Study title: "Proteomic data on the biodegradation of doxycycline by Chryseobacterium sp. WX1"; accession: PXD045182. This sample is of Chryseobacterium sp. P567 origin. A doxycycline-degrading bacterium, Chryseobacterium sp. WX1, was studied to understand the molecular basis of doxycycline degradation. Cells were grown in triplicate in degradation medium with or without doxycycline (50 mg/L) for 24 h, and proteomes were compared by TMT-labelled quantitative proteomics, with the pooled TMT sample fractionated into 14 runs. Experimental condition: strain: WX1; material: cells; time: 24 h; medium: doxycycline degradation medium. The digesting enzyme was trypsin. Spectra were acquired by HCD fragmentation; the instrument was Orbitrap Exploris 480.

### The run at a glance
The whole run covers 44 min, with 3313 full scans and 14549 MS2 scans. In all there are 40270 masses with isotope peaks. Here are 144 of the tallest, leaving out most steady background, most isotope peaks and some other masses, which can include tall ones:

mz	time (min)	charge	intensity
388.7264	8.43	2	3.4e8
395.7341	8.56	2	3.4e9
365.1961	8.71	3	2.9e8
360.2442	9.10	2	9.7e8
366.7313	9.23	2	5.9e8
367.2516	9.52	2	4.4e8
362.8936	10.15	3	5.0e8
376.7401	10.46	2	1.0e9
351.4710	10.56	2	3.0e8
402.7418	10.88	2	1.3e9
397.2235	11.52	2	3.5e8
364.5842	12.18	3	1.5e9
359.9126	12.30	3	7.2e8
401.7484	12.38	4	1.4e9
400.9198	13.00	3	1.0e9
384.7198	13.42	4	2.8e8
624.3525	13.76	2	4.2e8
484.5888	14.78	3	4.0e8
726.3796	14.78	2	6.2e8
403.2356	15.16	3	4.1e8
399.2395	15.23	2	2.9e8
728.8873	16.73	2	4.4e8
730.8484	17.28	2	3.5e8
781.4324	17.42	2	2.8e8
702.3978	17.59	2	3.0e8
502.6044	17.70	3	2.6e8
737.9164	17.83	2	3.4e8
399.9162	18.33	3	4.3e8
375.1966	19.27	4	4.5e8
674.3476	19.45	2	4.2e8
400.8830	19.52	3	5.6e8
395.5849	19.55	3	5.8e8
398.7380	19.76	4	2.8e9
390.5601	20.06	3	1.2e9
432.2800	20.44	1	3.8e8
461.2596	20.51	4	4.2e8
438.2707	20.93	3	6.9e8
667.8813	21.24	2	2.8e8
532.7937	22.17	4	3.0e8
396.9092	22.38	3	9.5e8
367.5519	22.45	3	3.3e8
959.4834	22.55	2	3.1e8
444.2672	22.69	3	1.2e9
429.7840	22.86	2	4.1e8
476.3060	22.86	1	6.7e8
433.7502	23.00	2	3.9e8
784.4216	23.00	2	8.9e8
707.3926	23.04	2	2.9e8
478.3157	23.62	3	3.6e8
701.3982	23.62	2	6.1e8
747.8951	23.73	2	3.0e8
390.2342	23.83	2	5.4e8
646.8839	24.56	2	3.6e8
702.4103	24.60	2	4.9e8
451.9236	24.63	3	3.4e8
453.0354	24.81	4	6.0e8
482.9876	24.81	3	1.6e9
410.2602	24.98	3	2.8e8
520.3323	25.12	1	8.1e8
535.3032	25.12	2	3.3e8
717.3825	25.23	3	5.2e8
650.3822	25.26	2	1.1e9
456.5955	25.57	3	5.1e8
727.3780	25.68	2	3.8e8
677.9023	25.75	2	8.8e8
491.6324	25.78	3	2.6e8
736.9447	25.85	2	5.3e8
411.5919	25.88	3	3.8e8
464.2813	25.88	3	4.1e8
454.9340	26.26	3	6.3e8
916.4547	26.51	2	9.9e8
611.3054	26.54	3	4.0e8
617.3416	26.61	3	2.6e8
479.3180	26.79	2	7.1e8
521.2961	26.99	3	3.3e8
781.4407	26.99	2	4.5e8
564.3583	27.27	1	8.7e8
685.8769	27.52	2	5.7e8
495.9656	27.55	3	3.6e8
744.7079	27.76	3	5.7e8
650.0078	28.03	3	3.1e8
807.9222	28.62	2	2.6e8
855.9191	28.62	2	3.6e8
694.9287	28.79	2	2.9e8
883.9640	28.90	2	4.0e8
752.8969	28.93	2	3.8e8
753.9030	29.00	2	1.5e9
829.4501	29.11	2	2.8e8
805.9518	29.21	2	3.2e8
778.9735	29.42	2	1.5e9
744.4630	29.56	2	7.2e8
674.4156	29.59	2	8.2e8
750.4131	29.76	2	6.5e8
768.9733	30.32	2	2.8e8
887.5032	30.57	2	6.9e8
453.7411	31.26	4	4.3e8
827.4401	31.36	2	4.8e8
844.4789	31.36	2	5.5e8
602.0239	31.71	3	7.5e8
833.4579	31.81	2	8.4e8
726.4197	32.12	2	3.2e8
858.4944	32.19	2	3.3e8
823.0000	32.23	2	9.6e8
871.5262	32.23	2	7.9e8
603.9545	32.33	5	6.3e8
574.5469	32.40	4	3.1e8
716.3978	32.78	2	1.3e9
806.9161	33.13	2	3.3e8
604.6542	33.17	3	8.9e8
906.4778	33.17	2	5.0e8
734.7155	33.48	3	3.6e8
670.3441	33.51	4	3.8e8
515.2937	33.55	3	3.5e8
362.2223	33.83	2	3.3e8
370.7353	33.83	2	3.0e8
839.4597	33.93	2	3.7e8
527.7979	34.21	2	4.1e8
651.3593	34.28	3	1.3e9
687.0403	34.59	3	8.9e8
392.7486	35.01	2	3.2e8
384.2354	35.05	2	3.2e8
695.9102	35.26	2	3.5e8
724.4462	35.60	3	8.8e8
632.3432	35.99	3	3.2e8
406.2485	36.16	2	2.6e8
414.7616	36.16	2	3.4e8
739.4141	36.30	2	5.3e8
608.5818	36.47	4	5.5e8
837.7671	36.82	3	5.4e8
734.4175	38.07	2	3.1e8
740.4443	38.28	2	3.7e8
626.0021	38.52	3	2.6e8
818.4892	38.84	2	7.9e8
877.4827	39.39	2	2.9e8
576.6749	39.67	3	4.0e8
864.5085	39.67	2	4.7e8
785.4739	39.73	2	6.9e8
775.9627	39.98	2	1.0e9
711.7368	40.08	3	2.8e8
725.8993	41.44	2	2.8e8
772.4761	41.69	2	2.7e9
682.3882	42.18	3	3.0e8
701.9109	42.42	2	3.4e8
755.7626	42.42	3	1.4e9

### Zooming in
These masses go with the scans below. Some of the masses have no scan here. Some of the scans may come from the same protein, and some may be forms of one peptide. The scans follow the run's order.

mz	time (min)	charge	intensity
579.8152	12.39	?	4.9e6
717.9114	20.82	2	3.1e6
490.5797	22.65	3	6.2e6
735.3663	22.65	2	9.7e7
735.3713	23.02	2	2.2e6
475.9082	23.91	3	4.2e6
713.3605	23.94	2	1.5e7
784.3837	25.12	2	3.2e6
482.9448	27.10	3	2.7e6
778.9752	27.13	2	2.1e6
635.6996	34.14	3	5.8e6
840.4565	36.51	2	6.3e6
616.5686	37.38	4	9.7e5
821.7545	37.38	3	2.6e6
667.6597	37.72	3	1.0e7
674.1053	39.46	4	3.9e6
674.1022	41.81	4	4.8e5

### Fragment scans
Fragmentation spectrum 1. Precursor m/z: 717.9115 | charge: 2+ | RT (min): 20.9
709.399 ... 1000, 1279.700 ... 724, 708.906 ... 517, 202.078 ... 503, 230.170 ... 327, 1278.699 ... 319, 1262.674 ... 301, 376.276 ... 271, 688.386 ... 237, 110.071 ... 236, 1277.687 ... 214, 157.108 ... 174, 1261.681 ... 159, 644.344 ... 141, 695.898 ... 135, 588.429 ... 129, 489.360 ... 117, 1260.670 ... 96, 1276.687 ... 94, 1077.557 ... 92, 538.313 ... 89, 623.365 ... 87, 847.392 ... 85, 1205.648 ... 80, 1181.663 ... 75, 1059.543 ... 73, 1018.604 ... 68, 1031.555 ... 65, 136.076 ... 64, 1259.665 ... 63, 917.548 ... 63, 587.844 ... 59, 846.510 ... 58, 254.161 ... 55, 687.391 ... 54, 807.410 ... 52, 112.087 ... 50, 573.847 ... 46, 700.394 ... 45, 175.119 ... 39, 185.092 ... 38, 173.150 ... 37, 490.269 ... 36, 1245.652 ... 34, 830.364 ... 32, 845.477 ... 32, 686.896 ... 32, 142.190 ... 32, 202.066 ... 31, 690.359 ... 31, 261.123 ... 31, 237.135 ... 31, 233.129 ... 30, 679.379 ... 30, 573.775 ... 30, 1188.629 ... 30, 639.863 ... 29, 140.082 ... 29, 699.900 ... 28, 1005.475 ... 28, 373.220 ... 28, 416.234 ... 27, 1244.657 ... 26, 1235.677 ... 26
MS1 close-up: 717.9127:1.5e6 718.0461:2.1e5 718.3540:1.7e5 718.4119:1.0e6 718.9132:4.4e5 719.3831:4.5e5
Candidate: RPYTAEEVLK(+229.16)
Posterior probability: 0.99
Source protein: Isocitrate lyase (aceA, A0A411DK10, Chryseobacterium indologenes)
Peak annotations:
* 112.087 = immonium R-NH3
* 136.076 = immonium Y
* 230.170 = intact tag
* 233.129 = int(PY-CO)
* 237.135 = b2-NH3+
* 254.161 = b2+
* 261.123 = int(PY)
* 376.276 = y1+
* 489.360 = y2+
* 588.429 = y3+
* 639.863 = y9++
* 708.906 = prec-H2O++
* 709.399 = prec-NH3++
* 830.364 = b7-NH3+
* 846.510 = y5+
* 847.392 = b7+
* 917.548 = y6+
* 1018.604 = y7+
* 1031.555 = a9+
* 1059.543 = b9+
* 1181.663 = y8+
* 1261.681 = y9-NH3+
* 1278.699 = y9+

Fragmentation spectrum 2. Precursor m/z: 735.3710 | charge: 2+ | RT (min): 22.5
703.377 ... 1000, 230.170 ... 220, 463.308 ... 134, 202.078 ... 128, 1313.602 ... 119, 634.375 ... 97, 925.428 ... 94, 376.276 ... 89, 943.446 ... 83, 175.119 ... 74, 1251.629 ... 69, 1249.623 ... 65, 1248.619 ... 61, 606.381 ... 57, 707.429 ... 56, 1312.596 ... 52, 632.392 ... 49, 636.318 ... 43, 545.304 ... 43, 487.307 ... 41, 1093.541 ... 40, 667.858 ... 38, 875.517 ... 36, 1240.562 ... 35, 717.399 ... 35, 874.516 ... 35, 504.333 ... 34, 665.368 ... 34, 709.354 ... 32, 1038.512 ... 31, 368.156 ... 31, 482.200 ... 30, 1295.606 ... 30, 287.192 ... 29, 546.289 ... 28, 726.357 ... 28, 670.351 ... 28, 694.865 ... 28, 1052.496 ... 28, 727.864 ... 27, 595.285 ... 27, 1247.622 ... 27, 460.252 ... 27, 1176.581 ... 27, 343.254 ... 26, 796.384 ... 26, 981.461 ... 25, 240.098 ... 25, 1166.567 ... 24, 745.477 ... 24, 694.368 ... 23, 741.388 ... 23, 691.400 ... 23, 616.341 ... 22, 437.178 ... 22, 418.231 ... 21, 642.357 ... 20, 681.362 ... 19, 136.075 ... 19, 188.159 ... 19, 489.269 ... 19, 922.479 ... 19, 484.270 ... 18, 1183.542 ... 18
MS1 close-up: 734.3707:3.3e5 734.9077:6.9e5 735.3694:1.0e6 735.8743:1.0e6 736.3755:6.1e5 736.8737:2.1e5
Candidate: (+229.16)-GMAGYSELQER
Posterior probability: 0.90
Source protein: Isocitrate lyase (aceA, A0A411DK10, Chryseobacterium indologenes)
Peak annotations:
* 136.075 = immonium Y
* 175.119 = y1+
* 230.170 = intact tag
* 287.192 = b1+
* 418.231 = b2+
* 489.269 = b3+
* 545.304 = y4+
* 546.289 = b4+
* 681.362 = a5+
* 709.354 = b5+
* 726.357 = prec-H2O++
* 796.384 = b6+
* 925.428 = b7+
* 981.461 = y8+
* 1038.512 = b8+
* 1052.496 = y9+
* 1166.567 = b9+
* 1183.542 = y10+
* 1295.606 = b10+

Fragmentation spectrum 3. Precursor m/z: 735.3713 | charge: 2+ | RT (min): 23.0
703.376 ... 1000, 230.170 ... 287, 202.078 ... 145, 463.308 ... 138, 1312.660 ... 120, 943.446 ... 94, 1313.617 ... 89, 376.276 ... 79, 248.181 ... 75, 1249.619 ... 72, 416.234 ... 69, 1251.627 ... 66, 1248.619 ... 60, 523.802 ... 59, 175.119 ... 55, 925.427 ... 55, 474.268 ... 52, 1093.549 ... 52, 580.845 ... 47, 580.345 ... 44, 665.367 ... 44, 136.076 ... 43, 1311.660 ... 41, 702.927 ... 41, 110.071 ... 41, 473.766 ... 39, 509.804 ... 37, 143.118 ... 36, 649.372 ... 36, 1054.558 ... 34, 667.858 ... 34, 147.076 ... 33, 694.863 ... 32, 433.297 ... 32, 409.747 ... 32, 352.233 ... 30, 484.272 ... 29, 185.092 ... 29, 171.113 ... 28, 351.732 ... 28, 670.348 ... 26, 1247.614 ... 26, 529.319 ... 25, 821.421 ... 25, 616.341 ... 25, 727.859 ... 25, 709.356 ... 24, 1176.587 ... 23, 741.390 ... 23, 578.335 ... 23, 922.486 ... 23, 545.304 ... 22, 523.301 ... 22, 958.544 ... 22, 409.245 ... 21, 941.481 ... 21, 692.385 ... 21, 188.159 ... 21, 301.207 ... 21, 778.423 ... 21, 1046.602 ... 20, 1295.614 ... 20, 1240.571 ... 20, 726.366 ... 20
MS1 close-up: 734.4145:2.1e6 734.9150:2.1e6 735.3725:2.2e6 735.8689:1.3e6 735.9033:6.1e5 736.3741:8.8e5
Candidate: (+229.16)-GMAGYSELQER
Posterior probability: 0.45
Could also be: (+229.16)-M(+15.99)GNWASDSK(+229.16), 0.30; another sequence or form, 0.25
The fragments do not clearly separate these candidates.
Source protein: Isocitrate lyase (aceA, A0A411DK10, Chryseobacterium indologenes), if the peptide is right
Peak annotations for the first candidate:
* 136.076 = immonium Y
* 175.119 = y1+
* 230.170 = intact tag
* 545.304 = y4+
* 709.356 = b5+
* 726.366 = prec-H2O++
* 925.427 = b7+
* 1295.614 = b10+

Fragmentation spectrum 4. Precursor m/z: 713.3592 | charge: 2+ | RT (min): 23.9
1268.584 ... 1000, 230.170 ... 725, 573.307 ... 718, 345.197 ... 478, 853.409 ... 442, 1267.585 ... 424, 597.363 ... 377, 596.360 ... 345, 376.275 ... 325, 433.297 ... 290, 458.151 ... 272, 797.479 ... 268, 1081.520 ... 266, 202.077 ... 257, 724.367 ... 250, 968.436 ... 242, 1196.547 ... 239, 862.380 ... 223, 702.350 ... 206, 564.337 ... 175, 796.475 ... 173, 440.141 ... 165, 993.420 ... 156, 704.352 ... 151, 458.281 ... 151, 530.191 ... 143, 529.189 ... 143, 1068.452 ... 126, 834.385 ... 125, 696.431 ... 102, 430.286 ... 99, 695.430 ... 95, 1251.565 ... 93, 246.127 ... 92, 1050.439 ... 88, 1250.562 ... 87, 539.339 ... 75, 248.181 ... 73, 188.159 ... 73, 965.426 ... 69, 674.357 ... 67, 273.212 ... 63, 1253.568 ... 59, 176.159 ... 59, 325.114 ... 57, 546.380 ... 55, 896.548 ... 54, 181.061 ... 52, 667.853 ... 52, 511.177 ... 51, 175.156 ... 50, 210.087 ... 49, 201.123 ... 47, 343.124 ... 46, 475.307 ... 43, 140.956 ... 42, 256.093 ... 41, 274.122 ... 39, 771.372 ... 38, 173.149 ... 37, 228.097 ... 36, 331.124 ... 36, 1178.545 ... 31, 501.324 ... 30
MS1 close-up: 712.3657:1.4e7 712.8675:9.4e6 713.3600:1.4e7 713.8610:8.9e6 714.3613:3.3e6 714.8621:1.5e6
Candidate: (+229.16)-DLDEC(+57.02)MGK(+229.16)
Posterior probability: 0.99
Source protein: Type VI secretion system transmembrane protein TssO (EU348_11665, A0A411DN62, Chryseobacterium indologenes)
Peak annotations:
* 230.170 = intact tag
* 345.197 = b1+
* 376.275 = y1+
* 430.286 = a2+
* 433.297 = y2+
* 458.281 = b2+
* 564.337 = y3+
* 573.307 = b3+
* 674.357 = a4+
* 702.350 = b4+
* 704.352 = prec-H2O++
* 724.367 = y4+
* 834.385 = a5+
* 853.409 = y5+
* 862.380 = b5+
* 965.426 = a6+
* 968.436 = y6+
* 993.420 = b6+
* 1050.439 = b7+
* 1081.520 = y7+

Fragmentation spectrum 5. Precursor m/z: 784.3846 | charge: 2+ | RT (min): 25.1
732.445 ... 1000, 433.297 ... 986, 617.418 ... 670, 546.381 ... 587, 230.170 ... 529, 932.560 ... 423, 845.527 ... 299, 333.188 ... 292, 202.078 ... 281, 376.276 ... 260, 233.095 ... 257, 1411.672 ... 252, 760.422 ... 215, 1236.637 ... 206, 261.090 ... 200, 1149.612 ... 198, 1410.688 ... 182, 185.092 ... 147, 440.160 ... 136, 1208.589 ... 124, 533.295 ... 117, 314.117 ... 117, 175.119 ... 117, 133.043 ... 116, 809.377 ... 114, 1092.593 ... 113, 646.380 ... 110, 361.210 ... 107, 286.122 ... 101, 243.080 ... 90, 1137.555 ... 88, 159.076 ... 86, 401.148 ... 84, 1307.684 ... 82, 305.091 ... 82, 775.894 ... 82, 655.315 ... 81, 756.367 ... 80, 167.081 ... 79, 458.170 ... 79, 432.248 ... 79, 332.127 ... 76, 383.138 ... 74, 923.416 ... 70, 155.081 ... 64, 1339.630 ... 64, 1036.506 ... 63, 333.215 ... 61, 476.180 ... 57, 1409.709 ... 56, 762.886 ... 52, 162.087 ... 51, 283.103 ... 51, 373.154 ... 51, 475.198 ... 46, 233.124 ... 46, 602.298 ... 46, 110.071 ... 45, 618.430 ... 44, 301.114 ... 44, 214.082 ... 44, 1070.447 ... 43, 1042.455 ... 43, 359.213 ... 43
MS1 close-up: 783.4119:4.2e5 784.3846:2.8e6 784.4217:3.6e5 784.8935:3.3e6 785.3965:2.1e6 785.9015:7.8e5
Candidate: EMASGC(+57.02)SIDALGK(+229.16)
Posterior probability: 0.99
Source protein: ABC transporter ATPase (EU348_13310, A0A411DP08, Chryseobacterium indologenes)
Peak annotations:
* 133.043 = immonium C(cam)
* 159.076 = int(AS)
* 230.170 = intact tag
* 233.095 = a2+
* 243.080 = b2-H2O+
* 261.090 = b2+
* 305.091 = int(SGC(+57.02))
* 314.117 = b3-H2O+
* 332.127 = b3+
* 376.276 = y1+
* 401.148 = b4-H2O+
* 433.297 = y2+
* 458.170 = b5-H2O+
* 476.180 = b5+
* 546.381 = y3+
* 617.418 = y4+
* 732.445 = y5+
* 845.527 = y6+
* 932.560 = y7+
* 1092.593 = y8+
* 1149.612 = y9+
* 1236.637 = y10+
* 1307.684 = y11+

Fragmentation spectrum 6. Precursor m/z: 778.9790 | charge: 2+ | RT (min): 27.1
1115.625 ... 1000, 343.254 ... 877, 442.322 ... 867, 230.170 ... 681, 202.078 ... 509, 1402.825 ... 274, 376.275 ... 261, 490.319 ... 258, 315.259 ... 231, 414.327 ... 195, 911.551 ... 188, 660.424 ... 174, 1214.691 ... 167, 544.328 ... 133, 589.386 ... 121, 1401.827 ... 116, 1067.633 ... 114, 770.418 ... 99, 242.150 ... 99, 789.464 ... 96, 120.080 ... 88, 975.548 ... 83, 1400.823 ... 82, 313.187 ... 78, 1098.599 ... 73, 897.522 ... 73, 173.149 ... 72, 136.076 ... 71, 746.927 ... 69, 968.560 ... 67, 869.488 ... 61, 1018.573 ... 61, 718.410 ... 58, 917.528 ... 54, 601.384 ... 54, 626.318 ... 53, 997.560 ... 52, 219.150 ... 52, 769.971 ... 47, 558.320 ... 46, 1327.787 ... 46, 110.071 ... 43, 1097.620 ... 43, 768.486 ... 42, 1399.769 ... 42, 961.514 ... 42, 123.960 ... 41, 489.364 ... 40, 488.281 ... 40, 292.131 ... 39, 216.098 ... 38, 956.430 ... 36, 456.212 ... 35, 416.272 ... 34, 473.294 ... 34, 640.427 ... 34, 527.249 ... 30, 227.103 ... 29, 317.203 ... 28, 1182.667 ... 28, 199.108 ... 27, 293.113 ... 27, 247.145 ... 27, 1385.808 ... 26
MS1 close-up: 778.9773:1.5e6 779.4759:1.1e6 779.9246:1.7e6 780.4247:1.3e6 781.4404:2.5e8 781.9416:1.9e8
Candidate: (+229.16)-LVPTQEAVNK(+229.16)
Posterior probability: 0.90
Source protein: Isocitrate lyase (aceA, A0A411DK10, Chryseobacterium indologenes)
Peak annotations:
* 199.108 = int(PT)
* 230.170 = intact tag
* 315.259 = a1+
* 343.254 = b1+
* 376.275 = y1+
* 414.327 = a2+
* 442.322 = b2+
* 456.212 = int(PTQE)
* 473.294 = y2-NH3+
* 490.319 = y2+
* 527.249 = int(PTQEA)
* 558.320 = y8++
* 589.386 = y3+
* 626.318 = int(PTQEAV)
* 640.427 = b4+
* 660.424 = y4+
* 768.486 = b5+
* 769.971 = prec-H2O++
* 789.464 = y5+
* 897.522 = b6+
* 917.528 = y6+
* 968.560 = b7+
* 1018.573 = y7+
* 1067.633 = b8+
* 1097.620 = y8-H2O+
* 1098.599 = y8-NH3+
* 1115.625 = y8+
* 1214.691 = y9+

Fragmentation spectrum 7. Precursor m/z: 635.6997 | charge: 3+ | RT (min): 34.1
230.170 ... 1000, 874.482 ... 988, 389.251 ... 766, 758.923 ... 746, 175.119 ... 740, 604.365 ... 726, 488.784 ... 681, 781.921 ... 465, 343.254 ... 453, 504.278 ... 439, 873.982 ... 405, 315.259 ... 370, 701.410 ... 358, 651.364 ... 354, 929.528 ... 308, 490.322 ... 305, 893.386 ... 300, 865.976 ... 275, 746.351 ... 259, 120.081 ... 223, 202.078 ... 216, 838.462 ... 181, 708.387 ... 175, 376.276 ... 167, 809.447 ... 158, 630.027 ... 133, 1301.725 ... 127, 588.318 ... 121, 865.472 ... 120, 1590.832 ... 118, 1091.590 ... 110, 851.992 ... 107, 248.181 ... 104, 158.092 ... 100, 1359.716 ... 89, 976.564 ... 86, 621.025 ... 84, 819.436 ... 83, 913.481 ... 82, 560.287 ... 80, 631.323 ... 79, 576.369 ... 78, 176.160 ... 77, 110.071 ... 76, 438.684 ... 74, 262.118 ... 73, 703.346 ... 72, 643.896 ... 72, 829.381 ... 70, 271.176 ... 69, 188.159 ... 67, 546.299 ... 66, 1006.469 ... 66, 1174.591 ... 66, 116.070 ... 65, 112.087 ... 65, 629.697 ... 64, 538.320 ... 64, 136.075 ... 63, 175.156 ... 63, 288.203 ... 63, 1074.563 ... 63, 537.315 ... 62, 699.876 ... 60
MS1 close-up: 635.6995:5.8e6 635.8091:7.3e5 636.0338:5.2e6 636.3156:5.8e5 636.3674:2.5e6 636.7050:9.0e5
Candidate: (+229.16)-IFNPIDK(+229.16)N(+0.98)DTLR
Posterior probability: 0.99
Source protein: Glycosyltransferase (EU348_17405, A0A411DR49, Chryseobacterium indologenes)
Peak annotations:
* 112.087 = immonium R-NH3
* 120.081 = immonium F
* 158.092 = y1-NH3+
* 175.119 = y1+
* 230.170 = intact tag
* 262.118 = int(FN)
* 271.176 = y2-NH3+
* 288.203 = y2+
* 315.259 = a1+
* 343.254 = b1+
* 389.251 = y3+
* 488.784 = y6++
* 490.322 = b2+
* 504.278 = y4+
* 546.299 = y7++
* 576.369 = a3+
* 588.318 = int(DK(+229.16)N(+0.98))
* 604.365 = b3+
* 629.697 = prec-H2O+++
* 630.027 = prec-NH3+++
* 643.896 = b7++
* 651.364 = y9++
* 699.876 = y10-NH3++
* 703.346 = int(DK(+229.16)N(+0.98)D)
* 708.387 = y10++
* 758.923 = b9++
* 781.921 = y11++
* 809.447 = b10++
* 913.481 = int(PIDK(+229.16)N(+0.98)D)
* 929.528 = b6+
* 976.564 = y6+
* 1074.563 = y7-NH3+
* 1091.590 = y7+
* 1301.725 = y9+

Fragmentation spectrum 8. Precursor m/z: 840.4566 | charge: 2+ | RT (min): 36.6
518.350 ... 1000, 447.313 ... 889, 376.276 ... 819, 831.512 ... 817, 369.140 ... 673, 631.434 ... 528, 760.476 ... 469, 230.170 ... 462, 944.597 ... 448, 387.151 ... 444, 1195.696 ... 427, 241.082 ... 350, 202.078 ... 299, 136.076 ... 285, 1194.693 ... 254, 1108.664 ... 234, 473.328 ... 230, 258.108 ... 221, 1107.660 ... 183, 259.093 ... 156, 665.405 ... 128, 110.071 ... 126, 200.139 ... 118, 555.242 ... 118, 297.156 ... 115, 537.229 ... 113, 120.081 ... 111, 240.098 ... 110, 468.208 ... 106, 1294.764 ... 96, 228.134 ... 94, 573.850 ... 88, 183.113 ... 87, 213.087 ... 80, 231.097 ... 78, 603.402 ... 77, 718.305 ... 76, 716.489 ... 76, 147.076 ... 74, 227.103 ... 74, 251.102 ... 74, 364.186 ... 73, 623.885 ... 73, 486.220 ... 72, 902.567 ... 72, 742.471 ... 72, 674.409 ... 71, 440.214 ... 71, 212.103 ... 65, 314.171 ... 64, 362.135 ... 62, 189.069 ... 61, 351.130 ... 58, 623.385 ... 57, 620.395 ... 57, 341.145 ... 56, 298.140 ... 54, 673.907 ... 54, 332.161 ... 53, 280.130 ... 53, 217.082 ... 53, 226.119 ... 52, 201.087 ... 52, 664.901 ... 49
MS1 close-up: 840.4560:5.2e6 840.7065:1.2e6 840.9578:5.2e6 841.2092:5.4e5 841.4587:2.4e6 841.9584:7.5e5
Candidate: EEQVSYLAELAAK(+229.16)
Posterior probability: 0.99
Source protein: Enolase (eno, A0AAD0YXQ1, Chryseobacterium indologenes)
Peak annotations:
* 136.076 = immonium Y
* 200.139 = int(QV-CO)
* 201.087 = int(AE)
* 228.134 = int(QV)
* 230.170 = intact tag
* 231.097 = a2+
* 240.098 = int(EQ-H2O)
* 241.082 = b2-H2O+
* 251.102 = int(SY)
* 258.108 = int(EQ)
* 259.093 = b2+
* 314.171 = int(LAE)
* 364.186 = int(SYL)
* 369.140 = b3-H2O+
* 376.276 = y1+
* 387.151 = b3+
* 447.313 = y2+
* 468.208 = b4-H2O+
* 486.220 = b4+
* 518.350 = y3+
* 555.242 = b5-H2O+
* 631.434 = y4+
* 718.305 = b6-H2O+
* 742.471 = y5-H2O+
* 760.476 = y5+
* 831.512 = y6+
* 944.597 = y7+
* 1107.660 = y8+
* 1108.664 = y8+ M+1
* 1194.693 = y9+

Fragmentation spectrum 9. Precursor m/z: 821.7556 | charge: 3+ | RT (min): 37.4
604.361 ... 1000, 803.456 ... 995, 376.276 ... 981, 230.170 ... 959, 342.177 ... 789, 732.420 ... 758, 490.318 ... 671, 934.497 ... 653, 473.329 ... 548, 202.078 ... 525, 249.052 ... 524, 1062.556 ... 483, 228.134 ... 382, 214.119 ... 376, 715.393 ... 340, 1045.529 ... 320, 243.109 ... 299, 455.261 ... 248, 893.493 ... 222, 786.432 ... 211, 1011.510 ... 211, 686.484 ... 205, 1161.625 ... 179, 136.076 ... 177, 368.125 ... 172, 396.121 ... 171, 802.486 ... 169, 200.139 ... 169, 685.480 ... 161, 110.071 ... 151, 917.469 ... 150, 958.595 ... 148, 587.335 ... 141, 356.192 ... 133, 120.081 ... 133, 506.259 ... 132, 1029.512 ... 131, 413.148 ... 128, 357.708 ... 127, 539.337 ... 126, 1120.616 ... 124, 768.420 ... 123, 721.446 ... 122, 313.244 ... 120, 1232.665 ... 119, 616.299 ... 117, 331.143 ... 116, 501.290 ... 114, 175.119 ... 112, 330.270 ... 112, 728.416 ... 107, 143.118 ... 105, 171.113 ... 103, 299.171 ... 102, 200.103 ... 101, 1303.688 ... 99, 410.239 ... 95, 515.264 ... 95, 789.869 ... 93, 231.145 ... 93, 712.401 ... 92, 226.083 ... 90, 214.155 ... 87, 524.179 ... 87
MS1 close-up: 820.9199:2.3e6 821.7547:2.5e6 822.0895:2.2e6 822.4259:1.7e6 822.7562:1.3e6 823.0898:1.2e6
Candidate: VNQIGSLSETMAAVQMAQNNK(+229.16)
Posterior probability: 0.99
Source protein: Enolase (eno, A0AAD0YXQ1, Chryseobacterium indologenes)
Peak annotations:
* 143.118 = int(IG-CO)
* 171.113 = int(IG)
* 200.103 = int(AQ)
* 200.139 = int(VQ-CO)
* 214.119 = b2+
* 228.134 = int(VQ)
* 230.170 = intact tag
* 243.109 = int(NQ)
* 299.171 = int(QIG)
* 331.143 = int(QMA)
* 342.177 = b3+
* 356.192 = int(NQI)
* 376.276 = y1+
* 455.261 = b4+
* 490.318 = y2+
* 587.335 = y3-NH3+
* 604.361 = y3+
* 712.401 = b7+
* 715.393 = y4-NH3+
* 732.420 = y4+
* 786.432 = y5-NH3+
* 803.456 = y5+
* 917.469 = y6-NH3+
* 934.497 = y6+
* 1011.510 = b10-H2O+
* 1029.512 = b10+
* 1045.529 = y7-NH3+
* 1062.556 = y7+
* 1161.625 = y8+
* 1232.665 = y9+
* 1303.688 = y10+

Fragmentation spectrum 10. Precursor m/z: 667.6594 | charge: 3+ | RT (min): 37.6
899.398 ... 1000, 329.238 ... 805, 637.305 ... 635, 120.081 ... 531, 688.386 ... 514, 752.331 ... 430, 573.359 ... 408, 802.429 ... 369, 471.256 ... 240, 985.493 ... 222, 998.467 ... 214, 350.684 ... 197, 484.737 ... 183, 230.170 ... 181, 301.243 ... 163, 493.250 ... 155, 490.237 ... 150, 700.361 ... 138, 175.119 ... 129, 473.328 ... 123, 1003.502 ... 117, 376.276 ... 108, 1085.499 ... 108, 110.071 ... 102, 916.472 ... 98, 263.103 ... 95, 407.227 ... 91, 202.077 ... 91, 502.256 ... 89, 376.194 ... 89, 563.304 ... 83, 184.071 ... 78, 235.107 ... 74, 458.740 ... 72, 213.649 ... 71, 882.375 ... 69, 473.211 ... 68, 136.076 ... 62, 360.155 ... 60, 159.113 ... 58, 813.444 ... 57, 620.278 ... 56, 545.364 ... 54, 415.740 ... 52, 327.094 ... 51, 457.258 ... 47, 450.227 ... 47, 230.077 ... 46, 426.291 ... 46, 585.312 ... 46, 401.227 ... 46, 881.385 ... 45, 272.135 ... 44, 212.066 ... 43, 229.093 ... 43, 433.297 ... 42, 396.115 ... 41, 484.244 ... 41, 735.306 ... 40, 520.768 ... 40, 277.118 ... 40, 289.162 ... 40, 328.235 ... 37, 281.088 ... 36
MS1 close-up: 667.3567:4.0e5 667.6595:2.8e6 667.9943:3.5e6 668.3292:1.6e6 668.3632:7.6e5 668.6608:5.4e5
Candidate: (+229.16)-VPFDNNSVFDFNSNR
Posterior probability: 0.99
Source protein: Outer membrane protein/protective antigen OMA87 (EU348_00910, A0A411DHC4, Chryseobacterium indologenes)
Peak annotations:
* 120.081 = immonium F
* 175.119 = y1+
* 229.093 = int(NN)
* 230.077 = int(DN)
* 230.170 = intact tag
* 235.107 = int(FD-CO)
* 263.103 = int(FD)
* 272.135 = y2-NH3+
* 289.162 = y2+
* 301.243 = a1+
* 329.238 = b1+
* 360.155 = int(PFD)
* 376.194 = y3+
* 426.291 = b2+
* 473.211 = y4-NH3+
* 490.237 = y4+
* 545.364 = a3+
* 573.359 = b3+
* 620.278 = y5-NH3+
* 637.305 = y5+
* 688.386 = b4+
* 735.306 = y6-NH3+
* 752.331 = y6+
* 802.429 = b5+
* 881.385 = y7-H2O+
* 882.375 = y7-NH3+
* 899.398 = y7+
* 916.472 = b6+
* 985.493 = b7-H2O+
* 998.467 = y8+
* 1003.502 = b7+
* 1085.499 = y9+

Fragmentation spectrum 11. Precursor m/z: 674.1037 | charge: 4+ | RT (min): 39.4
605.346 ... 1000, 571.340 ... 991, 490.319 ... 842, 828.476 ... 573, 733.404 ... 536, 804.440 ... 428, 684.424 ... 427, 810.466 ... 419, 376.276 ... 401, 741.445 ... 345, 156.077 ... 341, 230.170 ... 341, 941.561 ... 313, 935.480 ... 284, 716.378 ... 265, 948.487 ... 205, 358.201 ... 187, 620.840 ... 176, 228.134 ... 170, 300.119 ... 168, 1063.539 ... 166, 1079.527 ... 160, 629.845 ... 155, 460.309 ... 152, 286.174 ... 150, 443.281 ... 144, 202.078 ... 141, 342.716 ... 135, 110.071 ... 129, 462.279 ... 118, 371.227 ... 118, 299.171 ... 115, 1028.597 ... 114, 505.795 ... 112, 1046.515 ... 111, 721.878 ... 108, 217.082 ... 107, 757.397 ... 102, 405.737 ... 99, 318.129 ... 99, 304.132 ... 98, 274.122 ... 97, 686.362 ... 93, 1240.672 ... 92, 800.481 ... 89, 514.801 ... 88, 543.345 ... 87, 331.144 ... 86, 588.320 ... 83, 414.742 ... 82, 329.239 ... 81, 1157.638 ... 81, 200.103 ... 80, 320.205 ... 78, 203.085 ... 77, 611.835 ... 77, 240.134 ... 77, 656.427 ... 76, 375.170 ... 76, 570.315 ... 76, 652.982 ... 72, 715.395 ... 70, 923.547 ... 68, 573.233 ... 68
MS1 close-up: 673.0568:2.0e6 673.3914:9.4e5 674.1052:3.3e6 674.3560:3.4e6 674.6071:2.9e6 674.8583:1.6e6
Candidate: (+229.16)-VNQIGSLSETMAAVQMAQN(+0.98)NK(+229.16)
Posterior probability: 0.95
Source protein: Enolase (eno, A0AAD0YXQ1, Chryseobacterium indologenes)
Peak annotations:
* 200.103 = int(AQ)
* 203.085 = int(MA)
* 217.082 = int(SE)
* 228.134 = int(VQ)
* 230.170 = intact tag
* 274.122 = int(MAA)
* 299.171 = int(QIG)
* 300.119 = int(SET-H2O)
* 304.132 = int(TMA)
* 318.129 = int(SET)
* 329.239 = b1+
* 331.144 = int(QMA)
* 371.227 = int(IGSL)
* 375.170 = int(TMAA)
* 376.276 = y1+
* 443.281 = b2+
* 490.319 = y2+
* 543.345 = a3+
* 571.340 = b3+
* 588.320 = y3-NH3+
* 605.346 = y3+
* 656.427 = a4+
* 684.424 = b4+
* 715.395 = y4-H2O+
* 716.378 = y4-NH3+
* 733.404 = y4+
* 741.445 = b5+
* 800.481 = a6+
* 804.440 = y5+
* 810.466 = b6-H2O+
* 828.476 = b6+
* 923.547 = b7-H2O+
* 935.480 = y6+
* 941.561 = b7+
* 1028.597 = b8+
* 1046.515 = y7-NH3+
* 1063.539 = y7+
* 1157.638 = b9+
* 1240.672 = b10-H2O+

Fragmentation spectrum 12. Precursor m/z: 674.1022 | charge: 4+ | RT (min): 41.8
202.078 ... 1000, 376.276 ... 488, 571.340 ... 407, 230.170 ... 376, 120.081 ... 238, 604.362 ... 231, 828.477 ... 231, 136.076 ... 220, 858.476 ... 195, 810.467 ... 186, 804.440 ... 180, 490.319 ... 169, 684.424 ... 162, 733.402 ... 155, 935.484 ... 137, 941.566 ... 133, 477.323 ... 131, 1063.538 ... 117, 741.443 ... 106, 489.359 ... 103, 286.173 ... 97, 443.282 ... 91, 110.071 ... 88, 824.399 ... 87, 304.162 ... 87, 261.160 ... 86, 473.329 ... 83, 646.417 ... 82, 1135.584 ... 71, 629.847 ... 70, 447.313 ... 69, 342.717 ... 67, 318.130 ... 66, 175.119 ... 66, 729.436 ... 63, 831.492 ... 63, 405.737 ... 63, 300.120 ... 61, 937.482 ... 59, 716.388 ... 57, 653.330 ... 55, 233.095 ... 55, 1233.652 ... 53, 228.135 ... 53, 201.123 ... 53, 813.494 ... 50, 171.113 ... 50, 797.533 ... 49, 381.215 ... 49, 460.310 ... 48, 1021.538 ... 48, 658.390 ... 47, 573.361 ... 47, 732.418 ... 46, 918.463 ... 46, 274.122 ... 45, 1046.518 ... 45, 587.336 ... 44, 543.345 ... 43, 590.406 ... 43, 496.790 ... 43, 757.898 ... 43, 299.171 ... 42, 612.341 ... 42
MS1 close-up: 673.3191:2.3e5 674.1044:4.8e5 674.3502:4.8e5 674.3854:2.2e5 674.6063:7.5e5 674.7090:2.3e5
Same precursor as scan 11, but 2 min later. A modification may sit on another residue here, which would move the fragments between the two sites. The peaks in common include that scan's b6+, b7+, y1+, y2+, y4+, y5+, y6+ and y7+.
Candidate: (+229.16)-VNQIGSLSETMAAVQMAQ(+0.98)NNK(+229.16)
Posterior probability: 0.95
Source protein: Enolase (eno, A0AAD0YXQ1, Chryseobacterium indologenes)
Peak annotations:
* 171.113 = int(IG)
* 201.123 = int(SL)
* 228.135 = int(VQ)
* 230.170 = intact tag
* 233.095 = int(TM)
* 274.122 = int(MAA)
* 299.171 = int(QIG)
* 300.120 = int(SET-H2O)
* 318.130 = int(SET)
* 376.276 = y1+
* 443.282 = b2+
* 490.319 = y2+
* 543.345 = a3+
* 571.340 = b3+
* 587.336 = y3-NH3+
* 604.362 = y3+
* 684.424 = b4+
* 733.402 = y4+
* 741.443 = b5+
* 804.440 = y5+
* 810.467 = b6-H2O+
* 824.399 = y13-H2O++
* 828.477 = b6+
* 918.463 = y6-NH3+
* 935.484 = y6+
* 941.566 = b7+
* 1046.518 = y7-NH3+
* 1063.538 = y7+
* 1233.652 = y9+

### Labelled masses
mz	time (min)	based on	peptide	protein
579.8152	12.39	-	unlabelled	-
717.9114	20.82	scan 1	RPYTAEEVLK(+229.16)	aceA
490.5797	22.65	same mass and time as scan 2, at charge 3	(+229.16)-GMAGYSELQER	aceA
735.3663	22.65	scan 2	(+229.16)-GMAGYSELQER	aceA
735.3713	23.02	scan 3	(+229.16)-GMAGYSELQER (only a guess)	aceA, if the peptide is right
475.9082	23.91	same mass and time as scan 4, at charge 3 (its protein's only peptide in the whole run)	(+229.16)-DLDEC(+57.02)MGK(+229.16)	Type VI secretion system transmembrane protein TssO (A0A411DN62) (rests on one peptide)
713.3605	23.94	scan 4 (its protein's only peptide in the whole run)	(+229.16)-DLDEC(+57.02)MGK(+229.16)	Type VI secretion system transmembrane protein TssO (A0A411DN62) (rests on one peptide)
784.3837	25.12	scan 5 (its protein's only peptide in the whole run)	EMASGC(+57.02)SIDALGK(+229.16)	ABC transporter ATPase (A0A411DP08) (rests on one peptide)
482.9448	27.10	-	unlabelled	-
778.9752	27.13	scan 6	(+229.16)-LVPTQEAVNK(+229.16)	aceA
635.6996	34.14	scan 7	(+229.16)-IFNPIDK(+229.16)N(+0.98)DTLR	Glycosyltransferase (A0A411DR49)
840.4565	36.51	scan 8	EEQVSYLAELAAK(+229.16)	eno
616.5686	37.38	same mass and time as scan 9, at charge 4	VNQIGSLSETMAAVQMAQNNK(+229.16)	eno
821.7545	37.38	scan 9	VNQIGSLSETMAAVQMAQNNK(+229.16)	eno
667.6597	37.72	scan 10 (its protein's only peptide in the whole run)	(+229.16)-VPFDNNSVFDFNSNR	Outer membrane protein/protective antigen OMA87 (A0A411DHC4) (rests on one peptide)
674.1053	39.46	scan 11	(+229.16)-VNQIGSLSETMAAVQMAQN(+0.98)NK(+229.16)	eno
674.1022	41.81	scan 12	(+229.16)-VNQIGSLSETMAAVQMAQ(+0.98)NNK(+229.16)	eno

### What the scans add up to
- Scans 1, 2 and 6: 3 peptides of Isocitrate lyase (aceA, A0A411DK10, Chryseobacterium indologenes). These scans cover residues 26-35, 196-205 and 366-376 of its 426 residues. Scan 3 may belong here too.
- Scans 8, 9, 11 and 12: 2 peptides of Enolase (eno, A0AAD0YXQ1, Chryseobacterium indologenes). These scans cover residues 269-281 and 341-361 of its 430 residues.